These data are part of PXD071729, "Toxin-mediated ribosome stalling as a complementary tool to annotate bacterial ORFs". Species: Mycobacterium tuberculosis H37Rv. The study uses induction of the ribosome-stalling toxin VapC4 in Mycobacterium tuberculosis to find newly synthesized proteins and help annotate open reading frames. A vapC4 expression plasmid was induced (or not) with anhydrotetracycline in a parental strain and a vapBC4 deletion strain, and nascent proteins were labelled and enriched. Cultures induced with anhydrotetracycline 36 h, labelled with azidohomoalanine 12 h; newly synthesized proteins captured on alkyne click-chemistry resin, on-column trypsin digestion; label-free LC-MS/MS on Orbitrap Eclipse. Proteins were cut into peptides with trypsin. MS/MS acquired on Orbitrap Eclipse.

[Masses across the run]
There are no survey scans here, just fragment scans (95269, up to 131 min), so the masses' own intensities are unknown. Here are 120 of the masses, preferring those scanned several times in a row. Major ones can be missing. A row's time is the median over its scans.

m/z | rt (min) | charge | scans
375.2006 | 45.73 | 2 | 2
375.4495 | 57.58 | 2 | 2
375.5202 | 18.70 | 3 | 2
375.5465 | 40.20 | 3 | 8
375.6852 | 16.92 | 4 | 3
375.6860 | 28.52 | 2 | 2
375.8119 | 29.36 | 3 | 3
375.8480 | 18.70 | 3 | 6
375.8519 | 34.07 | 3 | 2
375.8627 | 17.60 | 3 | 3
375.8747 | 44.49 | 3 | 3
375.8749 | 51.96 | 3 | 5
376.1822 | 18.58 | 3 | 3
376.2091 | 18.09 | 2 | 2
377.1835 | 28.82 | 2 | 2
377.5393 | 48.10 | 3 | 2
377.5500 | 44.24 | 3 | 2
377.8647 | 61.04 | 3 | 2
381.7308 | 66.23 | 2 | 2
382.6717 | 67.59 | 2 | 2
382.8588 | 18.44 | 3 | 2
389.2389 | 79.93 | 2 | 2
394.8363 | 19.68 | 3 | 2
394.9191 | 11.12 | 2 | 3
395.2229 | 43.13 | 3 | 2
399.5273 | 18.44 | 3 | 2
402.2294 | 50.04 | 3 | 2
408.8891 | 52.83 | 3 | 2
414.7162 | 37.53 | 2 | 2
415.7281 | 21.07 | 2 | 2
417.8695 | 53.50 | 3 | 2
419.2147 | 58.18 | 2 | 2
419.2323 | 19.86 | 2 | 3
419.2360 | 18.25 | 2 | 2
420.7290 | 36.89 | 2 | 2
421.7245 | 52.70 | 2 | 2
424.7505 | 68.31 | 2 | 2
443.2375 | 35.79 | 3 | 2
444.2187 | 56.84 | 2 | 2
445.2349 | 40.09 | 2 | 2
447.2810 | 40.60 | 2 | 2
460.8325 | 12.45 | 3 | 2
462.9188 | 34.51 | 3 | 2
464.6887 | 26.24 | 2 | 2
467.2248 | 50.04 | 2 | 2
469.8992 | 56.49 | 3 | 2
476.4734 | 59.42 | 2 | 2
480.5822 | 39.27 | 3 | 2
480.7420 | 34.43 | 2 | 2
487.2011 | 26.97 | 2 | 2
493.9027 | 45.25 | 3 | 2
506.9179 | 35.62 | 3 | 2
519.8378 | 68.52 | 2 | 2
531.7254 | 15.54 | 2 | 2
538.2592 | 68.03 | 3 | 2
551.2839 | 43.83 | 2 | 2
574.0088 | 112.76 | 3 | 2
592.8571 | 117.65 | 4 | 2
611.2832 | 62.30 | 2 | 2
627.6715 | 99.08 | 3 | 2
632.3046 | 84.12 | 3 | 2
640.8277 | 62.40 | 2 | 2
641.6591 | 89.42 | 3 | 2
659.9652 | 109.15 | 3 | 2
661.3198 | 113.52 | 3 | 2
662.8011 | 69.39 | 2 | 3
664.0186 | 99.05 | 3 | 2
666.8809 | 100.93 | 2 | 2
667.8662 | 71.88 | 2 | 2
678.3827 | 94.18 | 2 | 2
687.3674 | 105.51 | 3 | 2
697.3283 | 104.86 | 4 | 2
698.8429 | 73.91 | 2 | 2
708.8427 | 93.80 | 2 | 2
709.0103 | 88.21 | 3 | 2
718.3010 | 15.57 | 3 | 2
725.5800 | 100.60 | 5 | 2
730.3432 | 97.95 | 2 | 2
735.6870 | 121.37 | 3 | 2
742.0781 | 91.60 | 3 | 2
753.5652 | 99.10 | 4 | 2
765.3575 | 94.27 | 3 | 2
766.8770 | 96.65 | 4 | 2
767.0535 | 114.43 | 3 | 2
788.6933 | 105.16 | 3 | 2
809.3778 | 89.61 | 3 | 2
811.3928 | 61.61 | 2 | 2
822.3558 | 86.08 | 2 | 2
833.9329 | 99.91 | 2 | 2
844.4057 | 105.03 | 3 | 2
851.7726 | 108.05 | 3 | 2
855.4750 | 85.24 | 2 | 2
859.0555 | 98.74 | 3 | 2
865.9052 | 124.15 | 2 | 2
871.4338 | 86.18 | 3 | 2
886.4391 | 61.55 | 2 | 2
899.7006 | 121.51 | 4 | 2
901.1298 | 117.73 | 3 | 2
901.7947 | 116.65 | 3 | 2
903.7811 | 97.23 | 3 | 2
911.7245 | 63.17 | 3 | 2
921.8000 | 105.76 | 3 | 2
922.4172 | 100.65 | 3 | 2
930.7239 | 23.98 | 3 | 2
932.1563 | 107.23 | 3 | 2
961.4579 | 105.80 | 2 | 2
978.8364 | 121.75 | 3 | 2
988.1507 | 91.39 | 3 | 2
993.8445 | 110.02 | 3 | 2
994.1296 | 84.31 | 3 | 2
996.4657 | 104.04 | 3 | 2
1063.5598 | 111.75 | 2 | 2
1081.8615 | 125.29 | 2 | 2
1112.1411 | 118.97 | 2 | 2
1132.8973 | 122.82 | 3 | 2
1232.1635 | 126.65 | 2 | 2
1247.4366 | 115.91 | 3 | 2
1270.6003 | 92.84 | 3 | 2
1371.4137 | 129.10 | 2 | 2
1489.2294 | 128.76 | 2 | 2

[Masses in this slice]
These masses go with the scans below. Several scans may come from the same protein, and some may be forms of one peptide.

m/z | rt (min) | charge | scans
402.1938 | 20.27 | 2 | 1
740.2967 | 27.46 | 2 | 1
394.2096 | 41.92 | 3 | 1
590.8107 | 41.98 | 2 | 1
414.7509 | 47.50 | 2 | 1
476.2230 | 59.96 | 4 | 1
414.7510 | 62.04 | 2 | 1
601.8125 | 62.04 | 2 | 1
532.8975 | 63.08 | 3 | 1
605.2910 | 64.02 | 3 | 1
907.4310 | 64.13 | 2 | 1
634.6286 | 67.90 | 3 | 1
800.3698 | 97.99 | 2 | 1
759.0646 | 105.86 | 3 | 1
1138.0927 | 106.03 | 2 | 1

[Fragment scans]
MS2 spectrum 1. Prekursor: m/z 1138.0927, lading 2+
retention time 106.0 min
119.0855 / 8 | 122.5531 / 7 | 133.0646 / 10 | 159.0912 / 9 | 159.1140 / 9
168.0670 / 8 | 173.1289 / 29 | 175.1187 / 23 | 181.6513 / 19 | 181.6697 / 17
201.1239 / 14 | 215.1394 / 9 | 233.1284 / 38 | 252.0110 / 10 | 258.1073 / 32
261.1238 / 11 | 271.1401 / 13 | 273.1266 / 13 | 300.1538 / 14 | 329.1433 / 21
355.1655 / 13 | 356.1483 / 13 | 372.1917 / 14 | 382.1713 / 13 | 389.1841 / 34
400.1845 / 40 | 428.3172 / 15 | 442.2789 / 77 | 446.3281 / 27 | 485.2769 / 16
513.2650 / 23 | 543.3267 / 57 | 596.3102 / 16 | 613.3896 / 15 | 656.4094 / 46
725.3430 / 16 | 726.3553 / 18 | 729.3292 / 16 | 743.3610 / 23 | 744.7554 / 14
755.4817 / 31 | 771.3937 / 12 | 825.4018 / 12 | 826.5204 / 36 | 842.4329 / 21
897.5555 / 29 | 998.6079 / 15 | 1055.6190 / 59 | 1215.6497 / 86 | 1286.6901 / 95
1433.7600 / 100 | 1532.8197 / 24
Top hit: AAAGEITEVFAC[Carbamidomethyl]GTAAVITPVAR
P(correct): 0.99
From: Branched-chain-amino-acid aminotransferase (ilvE, P9WQ75)
Peak labels: 175.1187 -> y1, 442.2789 -> y4, 543.3267 -> y5, 656.4094 -> y6, 755.4817 -> y7, 826.5204 -> y8, 897.5555 -> y9, 998.6079 -> y10, 1055.6190 -> y11, 1215.6497 -> y12, 1286.6901 -> y13, 1433.7600 -> y14, 1532.8197 -> y15, 271.1401 -> b4, 400.1845 -> b5, 513.2650 -> b6, 743.3610 -> b8, 842.4329 -> b9, 382.1713 -> b5-H2O, 596.3102 -> b7-H2O, 725.3430 -> b8-H2O, 372.1917 -> a5, 485.2769 -> a6, 215.1394 -> int IT, 258.1073 -> int AGE, 300.1538 -> int GEI

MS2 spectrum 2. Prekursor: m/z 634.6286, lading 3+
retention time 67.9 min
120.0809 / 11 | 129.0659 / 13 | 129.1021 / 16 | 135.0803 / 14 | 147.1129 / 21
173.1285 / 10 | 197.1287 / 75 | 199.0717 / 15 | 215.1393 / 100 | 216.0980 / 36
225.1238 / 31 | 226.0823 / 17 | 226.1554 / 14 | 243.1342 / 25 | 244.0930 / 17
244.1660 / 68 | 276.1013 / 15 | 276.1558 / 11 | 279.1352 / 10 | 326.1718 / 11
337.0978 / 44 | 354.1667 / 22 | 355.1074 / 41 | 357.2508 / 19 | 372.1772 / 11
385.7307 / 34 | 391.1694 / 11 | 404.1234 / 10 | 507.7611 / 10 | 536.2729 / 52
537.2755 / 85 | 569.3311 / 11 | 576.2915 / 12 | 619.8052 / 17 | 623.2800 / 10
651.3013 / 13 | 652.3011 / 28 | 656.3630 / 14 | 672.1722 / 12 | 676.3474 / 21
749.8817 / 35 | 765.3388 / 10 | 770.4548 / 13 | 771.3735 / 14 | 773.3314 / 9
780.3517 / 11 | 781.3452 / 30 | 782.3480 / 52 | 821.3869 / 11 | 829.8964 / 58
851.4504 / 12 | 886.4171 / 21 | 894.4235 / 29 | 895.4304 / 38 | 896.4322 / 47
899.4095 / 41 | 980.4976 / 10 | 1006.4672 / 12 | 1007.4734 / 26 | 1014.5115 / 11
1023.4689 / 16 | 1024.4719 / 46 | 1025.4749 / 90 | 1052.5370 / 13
Top hit: NEC[Carbamidomethyl]FLSHKDDSPDLPK
P(correct): 0.99
From: Albumin (ALB, P02769, Bos taurus), a common contaminant
Peak labels: 147.1129 -> y1, 244.1660 -> y2, 357.2508 -> y3, 569.3311 -> y5, 656.3630 -> y6, 886.4171 -> y8, 1014.5115 -> y9, 507.7611 -> y9²⁺, 576.2915 -> y10²⁺, 619.8052 -> y11²⁺, 676.3474 -> y12²⁺, 749.8817 -> y13²⁺, 829.8964 -> y14²⁺, 894.4235 -> y15²⁺, 244.0930 -> b2, 404.1234 -> b3, 129.1021 -> y1-H2O, 226.1554 -> y2-H2O, 821.3869 -> y14-NH3²⁺, 226.0823 -> b2-H2O, 216.0980 -> a2, 326.1718 -> int PDL, 120.0809 -> Imm-F

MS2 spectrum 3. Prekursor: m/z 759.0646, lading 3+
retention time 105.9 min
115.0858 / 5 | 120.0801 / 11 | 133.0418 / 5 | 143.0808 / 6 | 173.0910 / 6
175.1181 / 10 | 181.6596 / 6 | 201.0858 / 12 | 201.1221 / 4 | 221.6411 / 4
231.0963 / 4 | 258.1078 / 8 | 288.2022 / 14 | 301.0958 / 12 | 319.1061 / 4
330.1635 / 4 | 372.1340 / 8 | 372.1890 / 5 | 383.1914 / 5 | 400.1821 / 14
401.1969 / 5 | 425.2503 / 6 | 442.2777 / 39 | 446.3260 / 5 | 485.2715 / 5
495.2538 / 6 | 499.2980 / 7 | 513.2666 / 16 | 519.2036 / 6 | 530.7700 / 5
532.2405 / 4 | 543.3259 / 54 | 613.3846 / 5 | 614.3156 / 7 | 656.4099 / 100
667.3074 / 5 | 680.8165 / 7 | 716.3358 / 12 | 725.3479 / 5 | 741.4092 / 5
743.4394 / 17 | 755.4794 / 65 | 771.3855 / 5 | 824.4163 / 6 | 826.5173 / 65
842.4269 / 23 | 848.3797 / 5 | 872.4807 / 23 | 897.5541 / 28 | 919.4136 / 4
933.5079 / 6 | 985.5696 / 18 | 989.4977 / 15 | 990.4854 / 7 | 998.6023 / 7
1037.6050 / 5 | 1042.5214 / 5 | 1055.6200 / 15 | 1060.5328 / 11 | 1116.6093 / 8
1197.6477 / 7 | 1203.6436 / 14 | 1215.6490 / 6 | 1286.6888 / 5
The same neutral mass as scan 1, at another charge and at about the same time. Shared peaks include that scan's y6, y7, y8, y9, y10, y11, y12 and y13.
Top hit: AAAGEITEVFAC[Carbamidomethyl]GTAAVITPVAR
P(correct): 0.99
From: Branched-chain-amino-acid aminotransferase (ilvE, P9WQ75)
Peak labels: 175.1181 -> y1, 442.2777 -> y4, 221.6411 -> y4²⁺, 543.3259 -> y5, 656.4099 -> y6, 755.4794 -> y7, 826.5173 -> y8, 897.5541 -> y9, 998.6023 -> y10, 1055.6200 -> y11, 1215.6490 -> y12, 1286.6888 -> y13, 143.0808 -> b2, 400.1821 -> b5, 513.2666 -> b6, 614.3156 -> b7, 842.4269 -> b9, 989.4977 -> b10, 1060.5328 -> b11, 425.2503 -> y4-NH3, 1037.6050 -> y11-H2O, 1197.6477 -> y12-H2O, 495.2538 -> b6-H2O, 725.3479 -> b8-H2O, 824.4163 -> b9-H2O, 1042.5214 -> b11-H2O, 115.0858 -> a2, 372.1890 -> a5, 485.2715 -> a6, 173.0910 -> int TA, 231.0963 -> int TE, 258.1078 -> int AGE, 301.0958 -> int C[Carbamidomethyl]GT-H2O, 319.1061 -> int C[Carbamidomethyl]GT, 330.1635 -> int TEV, 120.0801 -> Imm-F, 133.0418 -> Imm-C(cam)
Probable co-eluting peptide: AEISMLEGAVLDIR, charge 2, m/z 758.91; its peaks: 201.0858 -> b2, 288.2022 -> y2, 532.2405 -> b5, 743.4394 -> y7, 872.4807 -> y8, 985.5696 -> y9, 1116.6093 -> y10, 1203.6436 -> y11

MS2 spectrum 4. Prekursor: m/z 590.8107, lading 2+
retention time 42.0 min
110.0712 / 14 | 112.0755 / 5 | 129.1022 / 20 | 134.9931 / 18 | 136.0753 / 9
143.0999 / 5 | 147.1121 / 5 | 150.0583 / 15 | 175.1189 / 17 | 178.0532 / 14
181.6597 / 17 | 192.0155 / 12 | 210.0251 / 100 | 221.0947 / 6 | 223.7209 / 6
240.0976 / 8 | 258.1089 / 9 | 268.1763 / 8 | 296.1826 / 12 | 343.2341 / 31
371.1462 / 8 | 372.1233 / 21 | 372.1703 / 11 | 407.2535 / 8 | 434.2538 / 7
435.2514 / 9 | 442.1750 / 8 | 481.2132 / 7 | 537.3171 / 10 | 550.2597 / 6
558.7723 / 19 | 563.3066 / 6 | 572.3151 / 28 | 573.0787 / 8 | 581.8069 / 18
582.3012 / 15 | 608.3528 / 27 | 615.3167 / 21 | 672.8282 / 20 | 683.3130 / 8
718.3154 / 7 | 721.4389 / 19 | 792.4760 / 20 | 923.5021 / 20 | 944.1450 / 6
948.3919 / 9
Top hit: QEMALAGHPVK
P(correct): 0.99
From: Putative oxidoreductase SadH (Rv1245c, O50460)
Peak labels: 147.1121 -> y1, 343.2341 -> y3, 537.3171 -> y5, 608.3528 -> y6, 721.4389 -> y7, 792.4760 -> y8, 923.5021 -> y9, 258.1089 -> b2, 129.1022 -> y1-H2O, 240.0976 -> b2-H2O, 372.1233 -> b3-NH3, 442.1750 -> b4-H2O, 683.3130 -> b7-H2O, 581.8069 -> precursor-H2O²⁺, 582.3012 -> precursor-NH3²⁺, 110.0712 -> Imm-H

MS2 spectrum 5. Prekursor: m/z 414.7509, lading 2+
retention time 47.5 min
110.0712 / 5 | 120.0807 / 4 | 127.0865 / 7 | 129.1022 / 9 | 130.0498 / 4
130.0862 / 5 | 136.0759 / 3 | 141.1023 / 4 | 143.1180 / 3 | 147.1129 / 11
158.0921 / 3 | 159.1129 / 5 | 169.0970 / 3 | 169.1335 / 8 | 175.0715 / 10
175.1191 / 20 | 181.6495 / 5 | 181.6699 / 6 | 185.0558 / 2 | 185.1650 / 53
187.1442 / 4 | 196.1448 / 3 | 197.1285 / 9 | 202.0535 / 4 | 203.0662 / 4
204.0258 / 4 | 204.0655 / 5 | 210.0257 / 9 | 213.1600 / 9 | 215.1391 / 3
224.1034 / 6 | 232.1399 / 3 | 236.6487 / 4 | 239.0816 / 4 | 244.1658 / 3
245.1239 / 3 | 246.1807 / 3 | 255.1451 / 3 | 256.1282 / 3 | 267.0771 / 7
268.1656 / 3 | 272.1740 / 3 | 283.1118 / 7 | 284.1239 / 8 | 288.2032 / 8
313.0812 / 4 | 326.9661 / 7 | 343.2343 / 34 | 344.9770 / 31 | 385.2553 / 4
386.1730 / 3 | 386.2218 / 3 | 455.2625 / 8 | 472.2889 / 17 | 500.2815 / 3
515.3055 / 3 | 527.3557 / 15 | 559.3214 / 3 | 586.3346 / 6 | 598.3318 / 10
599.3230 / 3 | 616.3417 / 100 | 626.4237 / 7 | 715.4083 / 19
Top hit: LVGSPLSR
P(correct): 0.99
From: Antitoxin VapB11 (vapB11, P9WLU3)
Peak labels: 175.1191 -> y1, 472.2889 -> y4, 236.6487 -> y4²⁺, 559.3214 -> y5, 616.3417 -> y6, 715.4083 -> y7, 213.1600 -> b2, 158.0921 -> y1-NH3, 245.1239 -> y2-NH3, 455.2625 -> y4-NH3, 598.3318 -> y6-H2O, 185.1650 -> a2

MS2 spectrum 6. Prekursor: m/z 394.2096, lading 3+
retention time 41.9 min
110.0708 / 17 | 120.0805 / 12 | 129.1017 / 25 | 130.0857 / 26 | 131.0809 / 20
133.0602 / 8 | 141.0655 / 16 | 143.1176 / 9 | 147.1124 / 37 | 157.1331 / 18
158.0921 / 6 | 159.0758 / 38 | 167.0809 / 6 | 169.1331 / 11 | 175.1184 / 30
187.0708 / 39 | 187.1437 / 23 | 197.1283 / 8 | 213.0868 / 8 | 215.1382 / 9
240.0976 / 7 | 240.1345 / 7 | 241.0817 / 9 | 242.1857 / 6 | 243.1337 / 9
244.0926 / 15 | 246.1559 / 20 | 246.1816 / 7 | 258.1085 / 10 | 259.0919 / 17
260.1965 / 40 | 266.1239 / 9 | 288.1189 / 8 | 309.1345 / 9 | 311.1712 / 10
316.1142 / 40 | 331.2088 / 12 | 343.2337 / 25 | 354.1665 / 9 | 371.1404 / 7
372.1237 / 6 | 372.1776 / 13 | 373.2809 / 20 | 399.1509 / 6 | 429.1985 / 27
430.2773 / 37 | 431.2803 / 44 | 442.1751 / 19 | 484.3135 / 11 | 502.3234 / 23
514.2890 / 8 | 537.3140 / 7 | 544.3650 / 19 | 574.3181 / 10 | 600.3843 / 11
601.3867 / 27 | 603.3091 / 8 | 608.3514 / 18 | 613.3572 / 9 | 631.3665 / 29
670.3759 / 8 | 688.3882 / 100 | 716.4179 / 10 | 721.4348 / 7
Same neutral mass as scan 4, at another charge and at about the same time. The peaks in common include scan 4's b2, y1, y3, y5, y6 and y7.
Top hit: QEMALAGHPVK
P(correct): 0.99
From: Putative oxidoreductase SadH (Rv1245c, O50460)
Peak labels: 147.1124 -> y1, 246.1816 -> y2, 343.2337 -> y3, 537.3140 -> y5, 608.3514 -> y6, 721.4348 -> y7, 258.1085 -> b2, 129.1017 -> y1-H2O, 130.0857 -> y1-NH3, 240.0976 -> b2-H2O, 241.0817 -> b2-NH3, 371.1404 -> b3-H2O, 372.1237 -> b3-NH3, 442.1751 -> b4-H2O, 110.0708 -> Imm-H
Probable co-eluting peptide: ADGIVGVR, charge 2, m/z 393.73; its peaks: 175.1184 -> y1, 187.0708 -> b2, 244.0926 -> b3, 331.2088 -> y3, 430.2773 -> y4, 600.3843 -> y6

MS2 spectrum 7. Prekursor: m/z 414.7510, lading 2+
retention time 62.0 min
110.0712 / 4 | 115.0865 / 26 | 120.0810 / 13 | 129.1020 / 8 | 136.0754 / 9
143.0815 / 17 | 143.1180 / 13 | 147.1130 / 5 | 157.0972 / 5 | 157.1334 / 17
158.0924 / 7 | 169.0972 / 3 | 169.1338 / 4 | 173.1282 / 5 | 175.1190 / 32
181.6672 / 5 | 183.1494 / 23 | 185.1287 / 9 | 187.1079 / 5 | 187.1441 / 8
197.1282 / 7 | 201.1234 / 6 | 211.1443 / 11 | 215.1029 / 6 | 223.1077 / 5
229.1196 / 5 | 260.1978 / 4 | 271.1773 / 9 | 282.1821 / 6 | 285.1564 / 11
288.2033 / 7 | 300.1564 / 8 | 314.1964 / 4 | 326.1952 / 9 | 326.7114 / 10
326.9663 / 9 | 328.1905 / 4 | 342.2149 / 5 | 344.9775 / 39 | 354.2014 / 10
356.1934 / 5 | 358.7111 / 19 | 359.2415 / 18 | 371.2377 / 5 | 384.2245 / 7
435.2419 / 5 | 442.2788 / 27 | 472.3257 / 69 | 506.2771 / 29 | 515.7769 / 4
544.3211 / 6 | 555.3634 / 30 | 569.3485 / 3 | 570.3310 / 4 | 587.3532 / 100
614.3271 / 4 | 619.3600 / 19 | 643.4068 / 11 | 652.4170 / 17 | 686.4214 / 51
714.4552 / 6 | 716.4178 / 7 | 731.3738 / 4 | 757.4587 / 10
Top hit: AAVDLALR
P(correct): 0.99
From: Antitoxin VapB11 (vapB11, P9WLU3)
Peak labels: 175.1190 -> y1, 288.2033 -> y2, 359.2415 -> y3, 472.3257 -> y4, 587.3532 -> y5, 686.4214 -> y6, 757.4587 -> y7, 143.0815 -> b2, 158.0924 -> y1-NH3, 271.1773 -> y2-NH3, 342.2149 -> y3-NH3, 570.3310 -> y5-NH3, 115.0865 -> a2, 157.1334 -> int LA-CO, 185.1287 -> int LA, 187.1079 -> int VD-CO, 201.1234 -> int DL-CO, 215.1029 -> int VD, 229.1196 -> int DL, 300.1564 -> int DLA, 328.1905 -> int VDL

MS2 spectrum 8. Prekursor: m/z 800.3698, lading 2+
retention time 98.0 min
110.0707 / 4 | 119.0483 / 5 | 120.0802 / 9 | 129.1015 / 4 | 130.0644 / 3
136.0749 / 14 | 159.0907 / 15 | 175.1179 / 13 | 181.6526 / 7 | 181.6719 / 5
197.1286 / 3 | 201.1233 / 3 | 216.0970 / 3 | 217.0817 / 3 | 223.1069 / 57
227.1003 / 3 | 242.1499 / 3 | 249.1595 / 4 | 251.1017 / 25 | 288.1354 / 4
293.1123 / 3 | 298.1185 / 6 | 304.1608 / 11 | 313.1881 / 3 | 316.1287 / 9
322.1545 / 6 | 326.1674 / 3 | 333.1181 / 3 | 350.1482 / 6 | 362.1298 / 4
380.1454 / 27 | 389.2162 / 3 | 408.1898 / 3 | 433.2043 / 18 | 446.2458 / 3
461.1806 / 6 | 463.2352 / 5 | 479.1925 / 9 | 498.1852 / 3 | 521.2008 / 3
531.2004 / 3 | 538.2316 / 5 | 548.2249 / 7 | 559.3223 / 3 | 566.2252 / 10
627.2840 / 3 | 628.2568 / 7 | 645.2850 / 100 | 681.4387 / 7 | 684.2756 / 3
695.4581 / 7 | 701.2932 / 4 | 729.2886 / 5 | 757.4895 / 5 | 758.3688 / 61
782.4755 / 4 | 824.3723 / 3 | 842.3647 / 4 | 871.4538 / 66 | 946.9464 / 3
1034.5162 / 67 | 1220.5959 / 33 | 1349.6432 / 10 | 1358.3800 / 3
Top hit: SYEWYLLPDEER
P(correct): 0.99
From: Coproheme decarboxylase (chdC, P9WL45)
Peak labels: 175.1179 -> y1, 304.1608 -> y2, 433.2043 -> y3, 645.2850 -> y5, 758.3688 -> y6, 871.4538 -> y7, 1034.5162 -> y8, 1220.5959 -> y9, 1349.6432 -> y10, 251.1017 -> b2, 380.1454 -> b3, 566.2252 -> b4, 729.2886 -> b5, 842.3647 -> b6, 531.2004 -> y4-NH3, 628.2568 -> y5-NH3, 223.1069 -> a2, 538.2316 -> a4, 701.2932 -> a5, 288.1354 -> int EW-CO, 293.1123 -> int YE, 298.1185 -> int EW-H2O, 316.1287 -> int EW, 322.1545 -> int WY-CO, 350.1482 -> int WY, 461.1806 -> int YEW-H2O, 463.2352 -> int WYL, 479.1925 -> int YEW, 136.0749 -> Imm-Y, 159.0907 -> Imm-W

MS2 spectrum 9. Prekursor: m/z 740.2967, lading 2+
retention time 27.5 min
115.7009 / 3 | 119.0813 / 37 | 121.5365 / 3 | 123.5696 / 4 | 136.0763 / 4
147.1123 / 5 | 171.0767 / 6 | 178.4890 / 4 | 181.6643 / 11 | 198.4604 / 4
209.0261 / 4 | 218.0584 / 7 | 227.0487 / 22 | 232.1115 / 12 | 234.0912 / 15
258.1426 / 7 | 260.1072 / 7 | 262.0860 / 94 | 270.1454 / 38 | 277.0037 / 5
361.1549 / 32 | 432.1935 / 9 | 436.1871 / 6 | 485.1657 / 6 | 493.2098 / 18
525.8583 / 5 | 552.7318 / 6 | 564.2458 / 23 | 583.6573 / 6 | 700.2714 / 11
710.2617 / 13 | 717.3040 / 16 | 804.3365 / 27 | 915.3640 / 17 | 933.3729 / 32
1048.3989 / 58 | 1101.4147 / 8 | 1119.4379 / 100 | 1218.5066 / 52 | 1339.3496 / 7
Top hit: TC[Carbamidomethyl]VADESH[Oxidation]AGC[Carbamidomethyl]EK
P(correct): 0.90
From: Albumin (ALB, P02769, Bos taurus), a common contaminant
Peak labels: 147.1123 -> y1, 436.1871 -> y3, 493.2098 -> y4, 564.2458 -> y5, 717.3040 -> y6, 804.3365 -> y7, 933.3729 -> y8, 1048.3989 -> y9, 1119.4379 -> y10, 1218.5066 -> y11, 262.0860 -> b2, 361.1549 -> b3, 432.1935 -> b4, 258.1426 -> y2-H2O, 700.2714 -> y6-NH3, 915.3640 -> y8-H2O, 1101.4147 -> y10-H2O, 234.0912 -> a2, 218.0584 -> int GC[Carbamidomethyl], 232.1115 -> int C[Carbamidomethyl]V-CO, 260.1072 -> int C[Carbamidomethyl]V, 485.1657 -> int DESH[Oxidation]

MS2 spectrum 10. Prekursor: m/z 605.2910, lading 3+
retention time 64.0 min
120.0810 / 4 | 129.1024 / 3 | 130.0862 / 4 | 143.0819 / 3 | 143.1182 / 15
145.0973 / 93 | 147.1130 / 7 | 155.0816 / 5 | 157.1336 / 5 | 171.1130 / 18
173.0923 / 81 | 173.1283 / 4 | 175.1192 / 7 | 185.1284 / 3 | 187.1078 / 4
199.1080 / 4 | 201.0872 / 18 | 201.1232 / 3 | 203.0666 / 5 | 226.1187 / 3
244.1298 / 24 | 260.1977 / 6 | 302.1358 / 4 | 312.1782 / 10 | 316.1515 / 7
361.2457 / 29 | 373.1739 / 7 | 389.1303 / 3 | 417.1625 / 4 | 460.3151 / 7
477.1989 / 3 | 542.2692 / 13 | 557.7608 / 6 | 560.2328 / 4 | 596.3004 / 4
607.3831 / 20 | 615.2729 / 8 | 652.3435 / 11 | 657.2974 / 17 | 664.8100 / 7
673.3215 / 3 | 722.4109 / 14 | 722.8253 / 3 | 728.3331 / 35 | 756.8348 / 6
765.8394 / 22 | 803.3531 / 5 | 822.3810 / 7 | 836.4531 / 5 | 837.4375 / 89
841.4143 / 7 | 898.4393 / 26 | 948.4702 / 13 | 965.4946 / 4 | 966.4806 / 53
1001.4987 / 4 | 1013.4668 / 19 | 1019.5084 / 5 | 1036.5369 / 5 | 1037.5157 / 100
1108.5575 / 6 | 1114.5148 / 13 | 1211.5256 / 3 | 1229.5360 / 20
Top hit: VAISDVDTDGLADTEHR
P(correct): 0.99
From: Putative oxidoreductase SadH (Rv1245c, O50460)
Peak labels: 175.1192 -> y1, 312.1782 -> y2, 542.2692 -> y4, 657.2974 -> y5, 728.3331 -> y6, 841.4143 -> y7, 898.4393 -> y8, 1013.4668 -> y9, 1114.5148 -> y10, 557.7608 -> y10²⁺, 1229.5360 -> y11, 615.2729 -> y11²⁺, 664.8100 -> y12²⁺, 765.8394 -> y14²⁺, 822.3810 -> y15²⁺, 171.1130 -> b2, 1211.5256 -> y11-H2O, 756.8348 -> y14-H2O²⁺, 143.1182 -> a2, 302.1358 -> int SDV, 316.1515 -> int ISD, 389.1303 -> int DTDG, 417.1625 -> int SDVD

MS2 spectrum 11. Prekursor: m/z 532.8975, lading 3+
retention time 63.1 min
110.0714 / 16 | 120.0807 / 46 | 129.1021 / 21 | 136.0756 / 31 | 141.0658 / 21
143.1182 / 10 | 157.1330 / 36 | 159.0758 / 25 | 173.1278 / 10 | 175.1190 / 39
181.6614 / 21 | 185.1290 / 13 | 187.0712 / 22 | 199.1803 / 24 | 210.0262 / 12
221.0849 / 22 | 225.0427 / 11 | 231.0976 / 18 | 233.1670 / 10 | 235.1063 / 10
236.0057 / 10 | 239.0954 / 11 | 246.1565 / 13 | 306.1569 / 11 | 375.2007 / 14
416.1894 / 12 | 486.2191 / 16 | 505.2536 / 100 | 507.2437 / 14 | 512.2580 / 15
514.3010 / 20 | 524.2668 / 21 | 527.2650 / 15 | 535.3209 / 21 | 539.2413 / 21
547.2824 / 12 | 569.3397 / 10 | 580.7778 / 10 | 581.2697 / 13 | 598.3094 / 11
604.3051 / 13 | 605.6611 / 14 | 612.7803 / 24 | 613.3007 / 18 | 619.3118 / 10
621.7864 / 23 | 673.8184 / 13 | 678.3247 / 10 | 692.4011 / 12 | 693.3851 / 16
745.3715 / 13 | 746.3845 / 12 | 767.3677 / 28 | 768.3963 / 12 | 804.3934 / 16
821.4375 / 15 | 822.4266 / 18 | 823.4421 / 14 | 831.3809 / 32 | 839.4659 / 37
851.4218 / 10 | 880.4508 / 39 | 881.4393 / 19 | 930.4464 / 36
Top hit: ADADFM[Oxidation]VW[Dioxidation]THAER
P(correct): 0.90
From: Coproheme decarboxylase (chdC, P9WL45)
Peak labels: 175.1190 -> y1, 375.2007 -> y3, 512.2580 -> y4, 613.3007 -> y5, 831.3809 -> y6, 416.1894 -> y6²⁺, 930.4464 -> y7, 539.2413 -> y8²⁺, 612.7803 -> y9²⁺, 187.0712 -> b2, 507.2437 -> y8-CH4SO²⁺, 580.7778 -> y9-CH4SO²⁺, 159.0758 -> a2, 110.0714 -> Imm-H, 120.0807 -> Imm-F

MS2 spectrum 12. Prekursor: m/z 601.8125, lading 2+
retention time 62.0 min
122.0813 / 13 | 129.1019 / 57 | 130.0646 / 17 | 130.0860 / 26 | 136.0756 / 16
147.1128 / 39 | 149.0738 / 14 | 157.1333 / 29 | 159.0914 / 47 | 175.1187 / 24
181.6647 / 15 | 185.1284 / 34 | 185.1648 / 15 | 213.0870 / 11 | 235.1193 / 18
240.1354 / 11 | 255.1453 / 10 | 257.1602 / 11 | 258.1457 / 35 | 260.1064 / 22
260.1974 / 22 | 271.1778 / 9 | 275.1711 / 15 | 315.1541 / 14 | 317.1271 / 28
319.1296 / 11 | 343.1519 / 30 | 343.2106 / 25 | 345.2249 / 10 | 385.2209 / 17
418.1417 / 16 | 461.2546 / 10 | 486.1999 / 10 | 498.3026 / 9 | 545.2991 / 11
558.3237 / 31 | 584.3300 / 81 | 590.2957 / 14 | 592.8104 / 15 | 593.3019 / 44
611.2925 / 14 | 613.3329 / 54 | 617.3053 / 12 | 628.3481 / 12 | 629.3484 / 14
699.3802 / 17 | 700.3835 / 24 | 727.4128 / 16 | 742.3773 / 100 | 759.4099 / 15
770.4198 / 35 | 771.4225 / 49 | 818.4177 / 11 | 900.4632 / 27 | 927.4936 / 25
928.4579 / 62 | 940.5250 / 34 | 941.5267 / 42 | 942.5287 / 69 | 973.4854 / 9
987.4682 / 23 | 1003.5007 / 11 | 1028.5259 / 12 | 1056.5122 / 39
Top hit: RIDIDEWQK
P(correct): 0.99
From: Branched-chain-amino-acid aminotransferase (ilvE, P9WQ75)
Peak labels: 147.1128 -> y1, 275.1711 -> y2, 461.2546 -> y3, 590.2957 -> y4, 818.4177 -> y6, 385.2209 -> b3, 498.3026 -> b4, 613.3329 -> b5, 742.3773 -> b6, 928.4579 -> b7, 1056.5122 -> b8, 129.1019 -> y1-H2O, 130.0860 -> y1-NH3, 257.1602 -> y2-H2O, 258.1457 -> y2-NH3, 900.4632 -> a7, 1028.5259 -> a8, 592.8104 -> precursor-H2O²⁺, 593.3019 -> precursor-NH3²⁺, 159.0914 -> Imm-W
Probable co-eluting peptide: MQGIAAAVDAPR, charge 2, m/z 600.31; its peaks: 175.1187 -> y1, 260.1064 -> b2, 317.1271 -> b3, 343.2106 -> y3, 628.3481 -> y6, 699.3802 -> y7, 770.4198 -> y8, 940.5250 -> y10

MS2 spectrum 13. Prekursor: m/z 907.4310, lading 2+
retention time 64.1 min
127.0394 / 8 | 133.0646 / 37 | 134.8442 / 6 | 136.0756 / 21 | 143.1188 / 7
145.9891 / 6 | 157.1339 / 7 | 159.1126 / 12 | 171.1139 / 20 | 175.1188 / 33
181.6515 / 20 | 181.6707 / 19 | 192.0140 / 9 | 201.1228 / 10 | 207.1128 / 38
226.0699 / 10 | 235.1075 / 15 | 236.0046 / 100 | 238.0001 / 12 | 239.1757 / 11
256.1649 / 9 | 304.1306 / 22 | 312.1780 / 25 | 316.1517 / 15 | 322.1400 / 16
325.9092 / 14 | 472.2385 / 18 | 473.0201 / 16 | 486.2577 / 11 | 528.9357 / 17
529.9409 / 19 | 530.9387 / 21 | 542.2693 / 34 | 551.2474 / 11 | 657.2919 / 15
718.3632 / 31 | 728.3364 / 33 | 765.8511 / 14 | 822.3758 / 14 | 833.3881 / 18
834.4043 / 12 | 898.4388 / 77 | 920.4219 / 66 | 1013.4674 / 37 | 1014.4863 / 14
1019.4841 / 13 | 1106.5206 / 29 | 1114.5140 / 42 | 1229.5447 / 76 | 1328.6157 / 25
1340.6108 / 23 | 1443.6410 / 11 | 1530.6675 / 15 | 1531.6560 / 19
The same neutral mass as scan 10, in a different charge state and at about the same time. The peaks in common include that scan's y4, y5, y6, y8, y9, y10, y11 and y15²⁺.
Top hit: VAISDVDTDGLADTEHR
P(correct): 0.99
From: Putative oxidoreductase SadH (Rv1245c, O50460)
Peak labels: 175.1188 -> y1, 312.1780 -> y2, 542.2693 -> y4, 657.2919 -> y5, 728.3364 -> y6, 898.4388 -> y8, 1013.4674 -> y9, 1114.5140 -> y10, 1229.5447 -> y11, 1328.6157 -> y12, 1443.6410 -> y13, 1530.6675 -> y14, 822.3758 -> y15²⁺, 171.1139 -> b2, 486.2577 -> b5, 143.1188 -> a2, 316.1517 -> int ISD

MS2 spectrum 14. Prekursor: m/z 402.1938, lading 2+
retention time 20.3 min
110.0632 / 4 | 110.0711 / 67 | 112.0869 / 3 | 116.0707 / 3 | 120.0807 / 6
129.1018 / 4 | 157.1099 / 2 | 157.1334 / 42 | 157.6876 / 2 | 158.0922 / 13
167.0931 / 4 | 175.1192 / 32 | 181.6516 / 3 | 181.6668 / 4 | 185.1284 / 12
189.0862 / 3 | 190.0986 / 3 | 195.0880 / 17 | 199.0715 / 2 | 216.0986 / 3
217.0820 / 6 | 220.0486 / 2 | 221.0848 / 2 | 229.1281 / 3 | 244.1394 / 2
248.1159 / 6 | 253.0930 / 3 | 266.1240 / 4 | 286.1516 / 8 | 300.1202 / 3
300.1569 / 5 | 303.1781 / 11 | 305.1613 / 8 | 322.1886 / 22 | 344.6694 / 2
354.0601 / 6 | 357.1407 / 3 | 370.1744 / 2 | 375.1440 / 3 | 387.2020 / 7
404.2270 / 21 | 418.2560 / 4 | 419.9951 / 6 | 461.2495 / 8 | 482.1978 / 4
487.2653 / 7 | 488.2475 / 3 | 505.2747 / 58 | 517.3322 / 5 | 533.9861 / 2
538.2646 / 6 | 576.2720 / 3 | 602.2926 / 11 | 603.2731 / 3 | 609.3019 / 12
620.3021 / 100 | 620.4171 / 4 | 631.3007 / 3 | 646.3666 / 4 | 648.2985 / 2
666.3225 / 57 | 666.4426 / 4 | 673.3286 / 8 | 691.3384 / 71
Top hit: HGASEFR
P(correct): 0.99
From: Branched-chain-amino-acid aminotransferase (ilvE, P9WQ75)
Peak labels: 175.1192 -> y1, 322.1886 -> y2, 538.2646 -> y4, 609.3019 -> y5, 666.3225 -> y6, 195.0880 -> b2, 266.1240 -> b3, 482.1978 -> b5, 157.1099 -> y1-H2O, 158.0922 -> y1-NH3, 305.1613 -> y2-NH3, 248.1159 -> b3-H2O, 167.0931 -> a2, 216.0986 -> int GAS, 110.0711 -> Imm-H, 112.0869 -> Imm-R-NH3, 120.0807 -> Imm-F

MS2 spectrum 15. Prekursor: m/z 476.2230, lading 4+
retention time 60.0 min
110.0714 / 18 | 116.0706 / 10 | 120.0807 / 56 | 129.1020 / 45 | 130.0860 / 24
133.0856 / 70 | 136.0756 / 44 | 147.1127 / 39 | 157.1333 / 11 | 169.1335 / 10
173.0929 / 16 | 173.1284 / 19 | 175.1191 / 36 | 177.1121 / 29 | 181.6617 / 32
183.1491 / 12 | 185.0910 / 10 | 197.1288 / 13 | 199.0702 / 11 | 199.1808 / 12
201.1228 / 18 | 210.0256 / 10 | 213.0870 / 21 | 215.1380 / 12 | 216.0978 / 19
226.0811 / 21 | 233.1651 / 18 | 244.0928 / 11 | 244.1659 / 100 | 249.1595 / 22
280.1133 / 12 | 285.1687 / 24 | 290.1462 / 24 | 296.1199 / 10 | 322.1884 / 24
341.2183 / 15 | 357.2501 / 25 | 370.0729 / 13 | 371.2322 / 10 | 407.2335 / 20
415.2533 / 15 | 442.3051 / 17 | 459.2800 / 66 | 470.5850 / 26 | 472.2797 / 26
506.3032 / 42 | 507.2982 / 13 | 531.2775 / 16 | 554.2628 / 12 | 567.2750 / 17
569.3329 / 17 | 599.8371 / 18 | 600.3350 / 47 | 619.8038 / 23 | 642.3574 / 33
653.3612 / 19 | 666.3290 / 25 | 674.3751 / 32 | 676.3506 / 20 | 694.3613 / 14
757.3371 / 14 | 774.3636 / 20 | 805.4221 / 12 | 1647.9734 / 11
The same neutral mass as scan 2, at another charge, but 8 min earlier. Recurring here: that scan's b2, y1, y2, y3, y5, y11²⁺ and y12²⁺.
Top hit: NEC[Carbamidomethyl]FLSHKDDSPDLPK
P(correct): 0.99
From: Albumin (ALB, P02769, Bos taurus), a common contaminant
Peak labels: 147.1127 -> y1, 244.1659 -> y2, 357.2501 -> y3, 472.2797 -> y4, 569.3329 -> y5, 285.1687 -> y5²⁺, 619.8038 -> y11²⁺, 676.3506 -> y12²⁺, 244.0928 -> b2, 129.1020 -> y1-H2O, 130.0860 -> y1-NH3, 226.0811 -> b2-H2O, 216.0978 -> a2, 110.0714 -> Imm-H, 120.0807 -> Imm-F

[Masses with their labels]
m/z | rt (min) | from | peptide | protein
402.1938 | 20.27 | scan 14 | HGASEFR | ilvE
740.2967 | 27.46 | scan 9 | TC[Carbamidomethyl]VADESH[Oxidation]AGC[Carbamidomethyl]EK | ALB of Bos taurus, a contaminant
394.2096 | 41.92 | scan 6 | QEMALAGHPVK | Putative oxidoreductase SadH (O50460)
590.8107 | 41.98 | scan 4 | QEMALAGHPVK | Putative oxidoreductase SadH (O50460)
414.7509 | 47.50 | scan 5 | LVGSPLSR | vapB11
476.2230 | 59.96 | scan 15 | NEC[Carbamidomethyl]FLSHKDDSPDLPK | ALB of Bos taurus, a contaminant
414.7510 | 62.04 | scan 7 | AAVDLALR | vapB11
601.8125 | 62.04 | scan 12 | RIDIDEWQK | ilvE
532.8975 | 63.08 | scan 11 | ADADFM[Oxidation]VW[Dioxidation]THAER | chdC
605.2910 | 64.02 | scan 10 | VAISDVDTDGLADTEHR | Putative oxidoreductase SadH (O50460)
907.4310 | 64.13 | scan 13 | VAISDVDTDGLADTEHR | Putative oxidoreductase SadH (O50460)
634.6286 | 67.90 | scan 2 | NEC[Carbamidomethyl]FLSHKDDSPDLPK | ALB of Bos taurus, a contaminant
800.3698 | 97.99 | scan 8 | SYEWYLLPDEER | chdC
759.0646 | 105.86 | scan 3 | AAAGEITEVFAC[Carbamidomethyl]GTAAVITPVAR | ilvE
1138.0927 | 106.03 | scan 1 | AAAGEITEVFAC[Carbamidomethyl]GTAAVITPVAR | ilvE

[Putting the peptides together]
- Scans 1, 3, 12 and 14: 3 peptides of Branched-chain-amino-acid aminotransferase (ilvE, P9WQ75). These scans cover residues 291-299, 301-323 and 326-332 of its 368 residues.
- Scans 2, 9 and 15: 2 peptides of Albumin (ALB, P02769, Bos taurus), a common contaminant. These scans cover residues 76-88 and 123-138 of its 607 residues.
- Scans 4, 6, 10 and 13: 2 peptides of Putative oxidoreductase SadH (Rv1245c, O50460). These scans cover residues 33-49 and 171-181 of its 276 residues.
- Scans 5 and 7: 2 peptides of Antitoxin VapB11 (vapB11, P9WLU3). These scans cover residues 32-39 and 41-48 of its 72 residues.
- Scans 8 and 11: 2 peptides of Coproheme decarboxylase (chdC, P9WL45). These scans cover residues 64-76 and 138-149 of its 231 residues.